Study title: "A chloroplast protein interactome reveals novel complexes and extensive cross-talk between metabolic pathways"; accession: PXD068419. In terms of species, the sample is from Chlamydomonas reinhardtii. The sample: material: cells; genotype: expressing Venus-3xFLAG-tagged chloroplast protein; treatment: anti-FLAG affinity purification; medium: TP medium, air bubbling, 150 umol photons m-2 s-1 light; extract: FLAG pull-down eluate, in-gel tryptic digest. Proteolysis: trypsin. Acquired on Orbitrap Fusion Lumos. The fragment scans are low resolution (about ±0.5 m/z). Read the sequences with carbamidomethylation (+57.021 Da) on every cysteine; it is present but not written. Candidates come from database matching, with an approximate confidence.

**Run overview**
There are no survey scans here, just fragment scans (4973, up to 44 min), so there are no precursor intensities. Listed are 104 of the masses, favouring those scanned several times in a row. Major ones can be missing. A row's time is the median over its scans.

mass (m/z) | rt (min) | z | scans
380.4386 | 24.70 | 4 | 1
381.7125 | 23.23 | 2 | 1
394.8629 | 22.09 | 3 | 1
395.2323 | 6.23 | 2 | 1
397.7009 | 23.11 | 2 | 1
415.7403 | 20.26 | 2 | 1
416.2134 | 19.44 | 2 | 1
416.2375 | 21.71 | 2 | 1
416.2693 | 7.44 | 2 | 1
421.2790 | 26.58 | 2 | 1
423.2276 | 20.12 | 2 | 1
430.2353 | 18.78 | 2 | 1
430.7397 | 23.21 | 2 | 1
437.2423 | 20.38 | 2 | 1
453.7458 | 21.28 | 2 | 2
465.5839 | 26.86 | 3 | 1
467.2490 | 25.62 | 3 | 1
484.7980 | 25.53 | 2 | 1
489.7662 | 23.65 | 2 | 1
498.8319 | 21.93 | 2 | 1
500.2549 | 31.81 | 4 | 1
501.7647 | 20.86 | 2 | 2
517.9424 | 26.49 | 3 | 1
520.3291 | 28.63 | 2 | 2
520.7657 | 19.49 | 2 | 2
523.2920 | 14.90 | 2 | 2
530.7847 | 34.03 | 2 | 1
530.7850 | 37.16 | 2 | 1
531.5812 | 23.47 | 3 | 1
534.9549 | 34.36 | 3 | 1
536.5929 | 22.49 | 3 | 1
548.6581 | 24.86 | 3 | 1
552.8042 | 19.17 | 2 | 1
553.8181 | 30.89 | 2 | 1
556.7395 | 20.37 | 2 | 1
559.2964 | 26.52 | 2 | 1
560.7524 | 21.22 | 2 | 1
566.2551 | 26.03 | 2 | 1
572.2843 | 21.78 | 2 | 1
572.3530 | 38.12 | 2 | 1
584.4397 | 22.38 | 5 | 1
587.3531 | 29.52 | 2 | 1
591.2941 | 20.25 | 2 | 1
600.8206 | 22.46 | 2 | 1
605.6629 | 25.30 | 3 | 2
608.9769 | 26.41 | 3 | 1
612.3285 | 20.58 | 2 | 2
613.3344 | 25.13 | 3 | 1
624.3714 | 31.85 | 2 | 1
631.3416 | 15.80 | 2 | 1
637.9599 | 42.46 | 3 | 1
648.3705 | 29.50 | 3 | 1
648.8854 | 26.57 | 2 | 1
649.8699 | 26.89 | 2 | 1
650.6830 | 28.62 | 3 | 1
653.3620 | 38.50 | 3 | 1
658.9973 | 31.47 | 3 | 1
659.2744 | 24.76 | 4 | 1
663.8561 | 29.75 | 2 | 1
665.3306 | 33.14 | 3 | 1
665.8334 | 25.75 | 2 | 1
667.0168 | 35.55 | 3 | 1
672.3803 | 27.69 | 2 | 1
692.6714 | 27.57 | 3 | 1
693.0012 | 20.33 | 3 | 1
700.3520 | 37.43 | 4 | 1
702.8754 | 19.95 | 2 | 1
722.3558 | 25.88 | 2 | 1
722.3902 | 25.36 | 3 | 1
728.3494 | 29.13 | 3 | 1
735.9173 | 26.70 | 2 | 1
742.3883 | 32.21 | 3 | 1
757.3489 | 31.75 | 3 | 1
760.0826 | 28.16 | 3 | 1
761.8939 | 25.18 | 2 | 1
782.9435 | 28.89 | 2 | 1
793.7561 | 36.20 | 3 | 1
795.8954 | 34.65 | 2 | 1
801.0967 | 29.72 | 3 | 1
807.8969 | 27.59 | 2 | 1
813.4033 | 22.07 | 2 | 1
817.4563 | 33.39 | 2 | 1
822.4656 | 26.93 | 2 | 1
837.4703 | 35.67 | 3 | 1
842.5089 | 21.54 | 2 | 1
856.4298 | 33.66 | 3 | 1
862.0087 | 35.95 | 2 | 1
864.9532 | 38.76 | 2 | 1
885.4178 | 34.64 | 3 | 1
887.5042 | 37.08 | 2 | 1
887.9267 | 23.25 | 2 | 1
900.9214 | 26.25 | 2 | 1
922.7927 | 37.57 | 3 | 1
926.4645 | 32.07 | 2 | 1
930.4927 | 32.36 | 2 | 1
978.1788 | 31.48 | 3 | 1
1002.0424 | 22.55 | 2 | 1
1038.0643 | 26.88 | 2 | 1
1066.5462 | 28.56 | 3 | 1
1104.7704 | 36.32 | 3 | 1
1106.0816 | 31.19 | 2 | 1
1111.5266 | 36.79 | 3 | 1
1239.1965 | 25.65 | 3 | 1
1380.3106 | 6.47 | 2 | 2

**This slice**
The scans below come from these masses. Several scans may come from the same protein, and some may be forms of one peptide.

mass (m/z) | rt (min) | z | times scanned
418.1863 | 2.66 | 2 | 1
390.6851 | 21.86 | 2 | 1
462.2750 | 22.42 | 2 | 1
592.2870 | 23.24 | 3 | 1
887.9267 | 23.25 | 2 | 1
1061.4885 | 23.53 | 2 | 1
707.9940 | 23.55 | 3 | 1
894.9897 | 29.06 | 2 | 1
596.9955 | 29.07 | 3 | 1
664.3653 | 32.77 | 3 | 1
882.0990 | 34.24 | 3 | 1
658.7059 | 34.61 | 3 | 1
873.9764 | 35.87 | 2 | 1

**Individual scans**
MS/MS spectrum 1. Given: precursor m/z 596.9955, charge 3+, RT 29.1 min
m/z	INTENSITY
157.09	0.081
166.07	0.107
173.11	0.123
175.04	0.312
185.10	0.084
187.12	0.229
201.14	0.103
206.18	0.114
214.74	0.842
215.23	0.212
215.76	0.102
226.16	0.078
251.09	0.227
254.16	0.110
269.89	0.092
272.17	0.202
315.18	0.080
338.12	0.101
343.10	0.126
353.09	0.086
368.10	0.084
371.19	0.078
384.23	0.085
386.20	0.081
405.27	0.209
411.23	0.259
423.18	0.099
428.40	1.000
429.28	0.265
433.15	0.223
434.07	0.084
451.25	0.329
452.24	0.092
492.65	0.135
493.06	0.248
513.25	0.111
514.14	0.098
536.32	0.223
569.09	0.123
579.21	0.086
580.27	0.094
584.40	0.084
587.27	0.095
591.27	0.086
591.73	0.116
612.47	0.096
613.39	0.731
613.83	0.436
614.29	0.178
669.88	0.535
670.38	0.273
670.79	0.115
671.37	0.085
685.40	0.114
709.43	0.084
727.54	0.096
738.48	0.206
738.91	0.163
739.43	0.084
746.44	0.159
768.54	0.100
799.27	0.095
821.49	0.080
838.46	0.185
Sequences that fit:
- EALHLAEGLAGLADPRR - very strong
Ions assigned: a2 (173.11), y1 (175.04), b2 (201.14), y3++ (214.74), b4++ (226.16), b8++ or y3-NH3 (411.23), y3 or y8++ (428.40), b4 (451.25), b4 iso1 (452.24), y10++ (513.25), parent-H2O+++ (591.27), y12++ (613.39), y13++ (669.88), y6-H2O (709.43), y6 (727.54), y14++ (738.48), b8 (821.49)

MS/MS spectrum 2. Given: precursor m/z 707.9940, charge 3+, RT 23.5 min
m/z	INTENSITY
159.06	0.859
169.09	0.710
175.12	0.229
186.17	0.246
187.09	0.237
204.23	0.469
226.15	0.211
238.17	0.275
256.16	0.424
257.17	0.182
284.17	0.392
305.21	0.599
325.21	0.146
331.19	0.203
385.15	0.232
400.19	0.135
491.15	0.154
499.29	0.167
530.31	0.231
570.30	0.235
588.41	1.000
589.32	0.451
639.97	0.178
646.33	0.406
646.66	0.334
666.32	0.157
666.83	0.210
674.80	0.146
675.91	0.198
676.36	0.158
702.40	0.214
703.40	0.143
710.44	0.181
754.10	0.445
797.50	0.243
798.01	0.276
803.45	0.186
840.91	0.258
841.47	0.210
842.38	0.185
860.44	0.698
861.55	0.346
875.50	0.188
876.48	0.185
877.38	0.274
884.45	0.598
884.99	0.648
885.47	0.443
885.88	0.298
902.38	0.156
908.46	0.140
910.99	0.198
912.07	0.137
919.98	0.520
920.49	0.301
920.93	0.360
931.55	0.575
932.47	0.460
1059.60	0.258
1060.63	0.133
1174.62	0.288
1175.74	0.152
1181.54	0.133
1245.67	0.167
Sequences that fit:
- DAPASSSSSSADKAGTNPWTGK - very strong
Ions assigned: Imm-W (159.06), b2-H2O (169.09), y2-H2O (186.17), y2 (204.23), a3 (256.16), b3 (284.17), y3 (305.21), y4 (491.15), y10++ (530.31), y5-H2O (570.30), y5 (588.41), y5 iso1 (589.32), y20+++ (646.33), y13++ (666.83), y6 (702.40), y14++ (710.44), y15++ (754.10), y16++ (797.50), y7 (803.45), y17++ (840.91), y8 (860.44), y8 iso1 (861.55), y18-H2O++ (875.50), b10 (877.38), y18++ (884.45), y19-H2O++ (910.99), y19++ (919.98), y9 (931.55), y10 (1059.60), y10 iso1 (1060.63), y11 (1174.62), y11 iso1 (1175.74), y12 (1245.67)

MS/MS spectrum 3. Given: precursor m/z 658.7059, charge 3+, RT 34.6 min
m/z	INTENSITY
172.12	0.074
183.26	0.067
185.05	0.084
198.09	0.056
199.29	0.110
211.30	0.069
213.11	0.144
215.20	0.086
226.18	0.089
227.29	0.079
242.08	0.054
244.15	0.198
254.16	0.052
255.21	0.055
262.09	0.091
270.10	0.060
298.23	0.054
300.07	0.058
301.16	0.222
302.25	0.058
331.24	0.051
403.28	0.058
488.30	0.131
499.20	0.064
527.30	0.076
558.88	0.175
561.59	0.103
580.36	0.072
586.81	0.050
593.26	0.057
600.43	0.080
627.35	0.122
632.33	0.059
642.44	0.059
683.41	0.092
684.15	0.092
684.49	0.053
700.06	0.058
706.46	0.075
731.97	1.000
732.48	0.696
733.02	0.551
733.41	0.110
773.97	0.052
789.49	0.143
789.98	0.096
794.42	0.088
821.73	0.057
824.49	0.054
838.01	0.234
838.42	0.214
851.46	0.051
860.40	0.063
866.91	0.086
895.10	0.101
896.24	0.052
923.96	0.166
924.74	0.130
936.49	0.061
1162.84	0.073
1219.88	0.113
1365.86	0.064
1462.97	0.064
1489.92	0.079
Sequences that fit:
- GAGGGPDPLLLLRDDLLGPK - very strong
Ions assigned: b6++ (199.29), a4 (215.20), y2-H2O (226.18), y2 (244.15), b5 (300.07), y3 (301.16), y13+++ (488.30), y5 (527.30), y10-H2O++ (561.59), b13-H2O++ (600.43), y11++ (627.35), y6 (642.44), y12++ (683.41), y13++ (731.97), y14++ (789.49), y15++ (838.42), y16++ (866.91), y17++ (895.10), y18++ (923.96), y12 (1365.86), y13 (1462.97)

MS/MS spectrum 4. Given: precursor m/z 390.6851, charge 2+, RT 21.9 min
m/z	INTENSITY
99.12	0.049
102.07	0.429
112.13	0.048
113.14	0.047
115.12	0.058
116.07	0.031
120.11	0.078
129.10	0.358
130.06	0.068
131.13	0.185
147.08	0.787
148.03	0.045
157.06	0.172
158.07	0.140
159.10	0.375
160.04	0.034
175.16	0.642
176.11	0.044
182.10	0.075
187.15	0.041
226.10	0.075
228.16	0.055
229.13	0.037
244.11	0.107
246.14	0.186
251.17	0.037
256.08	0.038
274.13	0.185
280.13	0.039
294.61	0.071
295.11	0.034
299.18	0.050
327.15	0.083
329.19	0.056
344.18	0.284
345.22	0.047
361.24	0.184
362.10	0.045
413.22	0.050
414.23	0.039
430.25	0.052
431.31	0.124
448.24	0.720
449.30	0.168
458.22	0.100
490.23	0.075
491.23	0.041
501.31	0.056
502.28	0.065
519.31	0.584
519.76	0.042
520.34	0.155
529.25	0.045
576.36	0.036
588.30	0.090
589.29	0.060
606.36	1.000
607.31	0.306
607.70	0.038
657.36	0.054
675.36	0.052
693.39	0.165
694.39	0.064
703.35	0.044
Sequences that fit:
- SSSASWR - very strong
Ions assigned: a2 (147.08), b2-H2O (157.06), Imm-W (159.10), y1 or b2 (175.16), b3-H2O (244.11), y2-NH3 (344.18), y2 (361.24), y2 iso1 (362.10), y3-H2O (430.25), y3-NH3 (431.31), y3 (448.24), y3 iso1 (449.30), y4-H2O (501.31), y4-NH3 (502.28), y4 (519.31), b6-H2O or y5-H2O (588.30), y5 (606.36), y5 iso1 (607.31), y6-H2O (675.36), y6 (693.39), y6 iso1 (694.39)

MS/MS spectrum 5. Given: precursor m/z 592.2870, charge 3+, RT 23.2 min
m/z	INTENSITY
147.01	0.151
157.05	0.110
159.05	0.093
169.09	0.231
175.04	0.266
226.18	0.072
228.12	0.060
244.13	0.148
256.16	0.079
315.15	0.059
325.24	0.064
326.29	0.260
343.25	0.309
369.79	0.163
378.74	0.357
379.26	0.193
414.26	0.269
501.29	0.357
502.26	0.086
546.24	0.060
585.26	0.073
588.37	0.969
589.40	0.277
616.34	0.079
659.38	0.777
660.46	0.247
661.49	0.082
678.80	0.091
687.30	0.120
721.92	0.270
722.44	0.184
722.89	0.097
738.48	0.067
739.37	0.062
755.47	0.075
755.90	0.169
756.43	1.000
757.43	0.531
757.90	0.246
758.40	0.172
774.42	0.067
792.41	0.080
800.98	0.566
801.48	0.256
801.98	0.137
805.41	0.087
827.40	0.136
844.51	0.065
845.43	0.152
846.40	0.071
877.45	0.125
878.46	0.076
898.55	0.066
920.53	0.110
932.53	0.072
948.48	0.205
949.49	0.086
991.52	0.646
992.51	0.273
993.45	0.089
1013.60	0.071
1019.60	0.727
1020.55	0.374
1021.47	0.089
Sequences that fit:
- SSSASWRDAAPASSAPAR - very strong
Ions assigned: a2 (147.01), b2-H2O or y1-H2O (157.05), Imm-W (159.05), b2 or y1 (175.04), y2-H2O (228.12), b3-H2O (244.13), b4-H2O (315.15), y3-H2O (325.24), y3 (343.25), y8++ (378.74), y4 (414.26), y5 (501.29), y5 iso1 (502.26), y6 (588.37), y6 iso1 (589.40), y7 (659.38), y7 iso1 (660.46), y13++ (678.80), y14++ (721.92), y8-H2O (738.48), y8 (756.43), y16++ or b17++ (800.98), y9 (827.40), y17++ (844.51), b8 (877.45), b8 iso1 (878.46), y10 (898.55), b9 (948.48), b9 iso1 (949.49), y11 (1013.60), b10 (1019.60), b10 iso1 (1020.55)

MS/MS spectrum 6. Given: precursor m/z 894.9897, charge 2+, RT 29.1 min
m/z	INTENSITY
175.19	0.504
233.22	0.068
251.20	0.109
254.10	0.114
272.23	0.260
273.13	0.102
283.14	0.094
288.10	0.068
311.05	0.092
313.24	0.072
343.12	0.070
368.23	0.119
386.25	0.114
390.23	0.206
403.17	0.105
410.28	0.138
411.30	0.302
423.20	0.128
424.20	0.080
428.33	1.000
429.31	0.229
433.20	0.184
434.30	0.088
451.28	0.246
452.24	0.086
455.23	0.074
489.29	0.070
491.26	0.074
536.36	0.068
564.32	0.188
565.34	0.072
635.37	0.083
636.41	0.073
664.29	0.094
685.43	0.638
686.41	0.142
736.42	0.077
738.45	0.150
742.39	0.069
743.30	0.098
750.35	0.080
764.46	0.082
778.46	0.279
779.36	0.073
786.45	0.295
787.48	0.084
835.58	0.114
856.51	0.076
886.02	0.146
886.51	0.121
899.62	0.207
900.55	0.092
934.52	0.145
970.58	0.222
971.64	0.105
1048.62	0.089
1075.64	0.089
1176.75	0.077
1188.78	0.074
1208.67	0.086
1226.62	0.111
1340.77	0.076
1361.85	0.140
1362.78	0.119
Same neutral mass as scan 1, at another charge and at about the same time. Recurring here: scan 1's b4, y1 and y14++.
Sequences that fit:
- EALHLAEGLAGLADPRR - very strong
Ions assigned: y1 (175.19), y2-H2O (313.24), y3-H2O (410.28), b8++ or y3-NH3 (411.30), a4 (423.20), y3 (428.33), y3 iso1 (429.31), b4-H2O (433.20), b4 (451.28), b4 iso1 (452.24), a5 (536.36), b5 (564.32), b5 iso1 (565.34), b6 (635.37), a7 (736.42), y14++ (738.45), b7 (764.46), parent-H2O++ (886.02), b9 (934.52), y12-NH3 (1208.67), b14 (1361.85), b14 iso1 (1362.78)

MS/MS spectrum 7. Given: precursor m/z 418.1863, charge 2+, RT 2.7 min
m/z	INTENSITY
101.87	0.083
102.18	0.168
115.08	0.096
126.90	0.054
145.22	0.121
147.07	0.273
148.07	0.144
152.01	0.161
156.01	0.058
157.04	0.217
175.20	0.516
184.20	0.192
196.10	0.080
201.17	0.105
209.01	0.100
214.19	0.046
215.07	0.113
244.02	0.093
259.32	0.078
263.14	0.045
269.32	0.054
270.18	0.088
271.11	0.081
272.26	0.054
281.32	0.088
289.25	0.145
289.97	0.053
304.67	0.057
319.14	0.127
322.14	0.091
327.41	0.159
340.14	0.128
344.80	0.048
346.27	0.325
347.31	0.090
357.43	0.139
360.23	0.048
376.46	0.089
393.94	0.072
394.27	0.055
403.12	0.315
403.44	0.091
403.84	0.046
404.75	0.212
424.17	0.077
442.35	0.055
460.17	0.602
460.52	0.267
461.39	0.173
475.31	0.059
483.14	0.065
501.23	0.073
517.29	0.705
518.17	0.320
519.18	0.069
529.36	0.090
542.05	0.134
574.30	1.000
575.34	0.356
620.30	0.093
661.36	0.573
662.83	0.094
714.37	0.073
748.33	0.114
Sequences that fit:
- GGSGSGGGGSR - very weak
Ions assigned: b2 (115.08), y1 (175.20), b3-H2O (184.20), b4 (259.32), y7++ (289.25), y3 (319.14), b5 (346.27), y4 (376.46), b6 (403.12), b7-H2O (442.35), b7 (460.17), b8 (517.29), b8 iso1 (518.17), b9 (574.30), b9 iso1 (575.34), b10 (661.36)

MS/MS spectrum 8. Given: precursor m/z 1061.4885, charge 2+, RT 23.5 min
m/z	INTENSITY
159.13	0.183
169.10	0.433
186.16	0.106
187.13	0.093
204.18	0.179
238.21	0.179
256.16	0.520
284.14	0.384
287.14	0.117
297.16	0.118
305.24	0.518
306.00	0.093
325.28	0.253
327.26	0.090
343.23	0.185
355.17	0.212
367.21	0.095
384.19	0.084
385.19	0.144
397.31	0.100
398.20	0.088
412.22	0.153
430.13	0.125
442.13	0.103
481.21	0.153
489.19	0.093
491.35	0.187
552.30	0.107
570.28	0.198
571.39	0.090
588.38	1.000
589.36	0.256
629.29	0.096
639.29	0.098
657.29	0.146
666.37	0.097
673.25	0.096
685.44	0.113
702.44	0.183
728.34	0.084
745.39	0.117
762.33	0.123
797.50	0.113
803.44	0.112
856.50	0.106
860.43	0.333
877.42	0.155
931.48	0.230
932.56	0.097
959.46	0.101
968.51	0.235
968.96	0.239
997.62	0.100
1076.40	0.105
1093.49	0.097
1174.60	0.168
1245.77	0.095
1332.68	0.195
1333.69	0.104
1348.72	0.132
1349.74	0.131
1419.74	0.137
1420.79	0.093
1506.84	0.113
The same neutral mass as scan 2, in a different charge state and at about the same time. Recurring here: that scan's y5, y6, y7, y8, y9, y11, y12 and y16++.
Sequences that fit:
- DAPASSSSSSADKAGTNPWTGK - very strong
Ions assigned: b2-H2O (169.10), y2-H2O (186.16), y2 (204.18), a3 (256.16), b3 (284.14), y3 (305.24), a4 (327.26), b4 (355.17), b5 (442.13), y4 (491.35), y5 (588.38), y5 iso1 (589.36), y6-NH3 or b8-H2O (685.44), y6 (702.44), a9 (762.33), y16++ (797.50), y7 (803.44), y8 (860.43), b10 (877.42), y9 (931.48), y9 iso1 (932.56), y20++ (968.51), y11 (1174.60), y12 (1245.77), y13 (1332.68), y13 iso1 (1333.69), y14 (1419.74), y14 iso1 (1420.79), y15 (1506.84)

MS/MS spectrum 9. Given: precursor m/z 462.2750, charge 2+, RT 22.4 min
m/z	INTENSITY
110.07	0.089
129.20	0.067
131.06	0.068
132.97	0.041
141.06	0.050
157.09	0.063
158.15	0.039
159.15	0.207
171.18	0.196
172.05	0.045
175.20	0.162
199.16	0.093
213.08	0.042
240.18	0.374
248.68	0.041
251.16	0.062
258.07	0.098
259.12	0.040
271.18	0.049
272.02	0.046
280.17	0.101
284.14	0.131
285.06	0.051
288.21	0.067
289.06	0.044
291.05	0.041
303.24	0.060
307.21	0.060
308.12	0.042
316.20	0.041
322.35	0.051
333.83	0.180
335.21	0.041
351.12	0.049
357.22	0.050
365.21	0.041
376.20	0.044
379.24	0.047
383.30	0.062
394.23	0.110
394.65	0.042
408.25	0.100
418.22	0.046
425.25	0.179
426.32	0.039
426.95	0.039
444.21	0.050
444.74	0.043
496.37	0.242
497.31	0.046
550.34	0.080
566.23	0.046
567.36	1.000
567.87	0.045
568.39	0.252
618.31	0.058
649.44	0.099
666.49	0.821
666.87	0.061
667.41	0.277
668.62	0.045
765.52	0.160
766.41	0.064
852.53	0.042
Sequences that fit:
- ASVVAAHIR - very strong
Ions assigned: Imm-H (110.07), a2 (131.06), b2-H2O (141.06), b2 (159.15), y1 (175.20), b3-H2O (240.18), y4++ (248.68), b3 (258.07), y2-NH3 (271.18), y5++ (284.14), y2 (288.21), y6++ (333.83), b4 (357.22), y7++ (383.30), y3-NH3 (408.25), y3 (425.25), y3 iso1 (426.32), y4 (496.37), y4 iso1 (497.31), y5-NH3 (550.34), y5 (567.36), b7-H2O (618.31), y6-NH3 (649.44), y6 (666.49), y7 (765.52), y7 iso1 (766.41), y8 (852.53)

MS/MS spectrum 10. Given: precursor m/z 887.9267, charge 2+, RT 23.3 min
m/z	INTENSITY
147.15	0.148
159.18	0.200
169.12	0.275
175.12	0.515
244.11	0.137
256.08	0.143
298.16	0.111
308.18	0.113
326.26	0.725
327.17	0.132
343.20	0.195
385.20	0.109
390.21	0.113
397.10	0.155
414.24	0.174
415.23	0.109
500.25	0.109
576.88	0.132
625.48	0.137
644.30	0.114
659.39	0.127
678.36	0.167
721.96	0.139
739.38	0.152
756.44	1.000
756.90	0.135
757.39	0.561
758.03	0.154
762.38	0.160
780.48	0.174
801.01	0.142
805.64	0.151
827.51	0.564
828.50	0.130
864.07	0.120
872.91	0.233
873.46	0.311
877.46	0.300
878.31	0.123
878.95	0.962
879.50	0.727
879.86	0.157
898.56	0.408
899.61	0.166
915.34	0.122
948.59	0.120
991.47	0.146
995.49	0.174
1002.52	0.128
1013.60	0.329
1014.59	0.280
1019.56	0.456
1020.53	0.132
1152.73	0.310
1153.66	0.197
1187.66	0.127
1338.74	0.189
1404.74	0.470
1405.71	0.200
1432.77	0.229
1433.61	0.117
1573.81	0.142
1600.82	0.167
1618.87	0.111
Same neutral mass as scan 5, at another charge and at about the same time. Recurring here: scan 5's y3, y7, y8, y9, y10, y11, y13++ and y14++.
Sequences that fit:
- SSSASWRDAAPASSAPAR - very strong
Ions assigned: a2 (147.15), Imm-W (159.18), b2 or y1 (175.12), b3-H2O (244.11), y3-NH3 (326.26), y3 (343.20), y4 or y9++ (414.24), y7 (659.39), y13++ (678.36), y14++ (721.96), y8-NH3 (739.38), y8 (756.44), b7 (762.38), y16++ or b17++ (801.01), y9 (827.51), y9 iso1 (828.50), b8 (877.46), b8 iso1 (878.31), parent-H2O++ (878.95), y10 (898.56), y10 iso1 (899.61), b9 (948.59), a10 (991.47), b10-NH3 (1002.52), y11 (1013.60), b10 (1019.56), b10 iso1 (1020.53), b12 (1187.66), y13-NH3 (1338.74), a15 (1404.74), b15 (1432.77), b15 iso1 (1433.61), y16 or b17 (1600.82)

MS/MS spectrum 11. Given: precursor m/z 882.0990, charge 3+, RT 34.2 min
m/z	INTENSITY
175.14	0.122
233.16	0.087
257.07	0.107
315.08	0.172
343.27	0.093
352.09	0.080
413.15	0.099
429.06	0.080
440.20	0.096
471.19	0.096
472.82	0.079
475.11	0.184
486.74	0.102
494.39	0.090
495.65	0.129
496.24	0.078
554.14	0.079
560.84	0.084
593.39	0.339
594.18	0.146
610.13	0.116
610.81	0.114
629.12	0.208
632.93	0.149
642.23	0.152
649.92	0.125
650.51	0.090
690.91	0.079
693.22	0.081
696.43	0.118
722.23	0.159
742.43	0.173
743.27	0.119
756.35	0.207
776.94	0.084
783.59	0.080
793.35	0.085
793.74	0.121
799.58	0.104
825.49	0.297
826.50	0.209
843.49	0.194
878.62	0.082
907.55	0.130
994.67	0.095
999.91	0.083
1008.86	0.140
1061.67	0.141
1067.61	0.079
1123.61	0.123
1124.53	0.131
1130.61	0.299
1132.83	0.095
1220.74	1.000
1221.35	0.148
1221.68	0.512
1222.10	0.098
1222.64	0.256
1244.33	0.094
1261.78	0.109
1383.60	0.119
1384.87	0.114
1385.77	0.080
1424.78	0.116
Sequences that fit:
- FHDATGITFASLYPGCIAETGLFR - very strong
Ions assigned: y1 (175.14), a2 (257.07), b4 (471.19), b5-H2O (554.14), y5 (593.39), y6 (722.23), b7 (742.43), y14-H2O++ (783.59), y7 (793.35), b8-H2O (825.49), b8 (843.49), y18++ (1008.86), b10 (1061.67), y10 (1123.61), b11-H2O (1130.61), y11 (1220.74), b12 (1261.78), y12 (1383.60), b13 (1424.78)

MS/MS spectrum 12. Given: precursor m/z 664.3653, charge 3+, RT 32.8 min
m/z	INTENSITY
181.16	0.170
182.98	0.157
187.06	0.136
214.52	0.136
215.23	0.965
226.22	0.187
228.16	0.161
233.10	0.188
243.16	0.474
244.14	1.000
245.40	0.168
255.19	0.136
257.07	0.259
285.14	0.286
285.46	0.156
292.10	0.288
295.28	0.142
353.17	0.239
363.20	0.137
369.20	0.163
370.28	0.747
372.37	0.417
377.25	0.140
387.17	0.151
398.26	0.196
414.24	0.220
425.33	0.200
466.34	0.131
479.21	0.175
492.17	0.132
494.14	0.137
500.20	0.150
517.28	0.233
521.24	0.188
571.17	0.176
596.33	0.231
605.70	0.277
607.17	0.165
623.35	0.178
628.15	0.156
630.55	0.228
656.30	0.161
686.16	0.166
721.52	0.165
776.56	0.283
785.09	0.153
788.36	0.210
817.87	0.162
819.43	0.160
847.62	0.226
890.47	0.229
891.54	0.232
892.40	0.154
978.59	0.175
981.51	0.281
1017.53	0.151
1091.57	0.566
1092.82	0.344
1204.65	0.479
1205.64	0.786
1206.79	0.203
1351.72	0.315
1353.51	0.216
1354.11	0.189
Sequences that fit:
- LEGGGLLFLDEAYQLKPK - very strong
Ions assigned: a2 (215.23), y2-H2O (226.22), b2 (243.16), y2 (244.14), y3 (372.37), b5 (414.24), y6 (776.56), y14++ (817.87), y7 (847.62), y9 (1091.57), y10 (1204.65), y11 (1351.72)

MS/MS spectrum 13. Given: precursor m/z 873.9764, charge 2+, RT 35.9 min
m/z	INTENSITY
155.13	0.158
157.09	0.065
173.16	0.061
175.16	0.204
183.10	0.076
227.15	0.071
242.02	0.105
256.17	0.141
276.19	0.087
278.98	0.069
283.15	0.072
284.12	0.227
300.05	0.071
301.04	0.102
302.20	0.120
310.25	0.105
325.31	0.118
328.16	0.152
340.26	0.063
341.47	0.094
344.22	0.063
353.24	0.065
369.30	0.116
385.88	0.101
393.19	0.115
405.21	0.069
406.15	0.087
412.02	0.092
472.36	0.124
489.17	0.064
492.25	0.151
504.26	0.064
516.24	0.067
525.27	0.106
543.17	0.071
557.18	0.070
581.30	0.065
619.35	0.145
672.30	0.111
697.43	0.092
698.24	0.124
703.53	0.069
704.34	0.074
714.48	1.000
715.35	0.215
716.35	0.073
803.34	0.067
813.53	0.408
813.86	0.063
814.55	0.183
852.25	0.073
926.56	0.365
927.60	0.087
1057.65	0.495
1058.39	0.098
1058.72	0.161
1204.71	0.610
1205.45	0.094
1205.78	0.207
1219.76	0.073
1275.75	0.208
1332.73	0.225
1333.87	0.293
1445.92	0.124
Sequences that fit:
- ATELGAFMLVPLVTER - very strong
Ions assigned: b2-H2O (155.13), y1-H2O (157.09), b2 (173.16), y1 (175.16), b3-H2O (284.12), b3 (302.20), y3 (405.21), b5 (472.36), y4 (504.26), b6-H2O (525.27), b6 (543.17), b7-H2O (672.30), y6-NH3 (697.43), y6 (714.48), y6 iso1 (715.35), b8-H2O (803.34), y7 (813.53), y8 (926.56), y8 iso1 (927.60), y9 (1057.65), y10 (1204.71), y11 (1275.75), y12 (1332.73), y13 (1445.92)

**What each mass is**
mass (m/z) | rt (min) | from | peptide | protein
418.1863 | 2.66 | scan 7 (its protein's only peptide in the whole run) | GGSGSGGGGSR (only a guess) | SRCR domain-containing protein (A0A2K3CWU4), if the peptide is right (rests on one peptide)
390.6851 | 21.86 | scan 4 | SSSASWR | Uncharacterized protein (A0A2K3DA85)
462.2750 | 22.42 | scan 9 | ASVVAAHIR | Uncharacterized protein (A0A2K3E4N7)
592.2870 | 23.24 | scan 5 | SSSASWRDAAPASSAPAR | Uncharacterized protein (A0A2K3DA85)
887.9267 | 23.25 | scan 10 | SSSASWRDAAPASSAPAR | Uncharacterized protein (A0A2K3DA85)
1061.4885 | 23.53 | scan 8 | DAPASSSSSSADKAGTNPWTGK | Uncharacterized protein (A0A2K3DA85)
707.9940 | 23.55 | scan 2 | DAPASSSSSSADKAGTNPWTGK | Uncharacterized protein (A0A2K3DA85)
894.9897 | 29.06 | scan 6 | EALHLAEGLAGLADPRR | Uncharacterized protein (A0A2K3E4N7)
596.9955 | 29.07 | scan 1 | EALHLAEGLAGLADPRR | Uncharacterized protein (A0A2K3E4N7)
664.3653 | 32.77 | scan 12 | LEGGGLLFLDEAYQLKPK | AAA+ ATPase domain-containing protein (A0A2K3DU41)
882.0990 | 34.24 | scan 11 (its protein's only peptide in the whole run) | FHDATGITFASLYPGCIAETGLFR | PORA (rests on one peptide)
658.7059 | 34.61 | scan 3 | GAGGGPDPLLLLRDDLLGPK | AAA+ ATPase domain-containing protein (A0A2K3DU41)
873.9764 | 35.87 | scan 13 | ATELGAFMLVPLVTER | 16S rRNA (uracil(1498)-N(3))-methyltransferase (A0A2K3DXF2)

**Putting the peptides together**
- Scans 1, 6 and 9: 2 peptides of Uncharacterized protein (CHLRE_01g001100v5, A0A2K3E4N7). These scans cover residues 399-415 and 534-542 of its 681 residues.
- Scans 2, 4, 5, 8 and 10: 3 peptides of Uncharacterized protein (CHLRE_10g436550v5, A0A2K3DA85). These scans cover residues 89-106 and 278-299 of its 317 residues.
- Scans 3 and 12: 2 peptides of AAA+ ATPase domain-containing protein (CHLRE_04g218900v5, A0A2K3DU41). These scans cover residues 1904-1921 and 2054-2073 of its 2820 residues.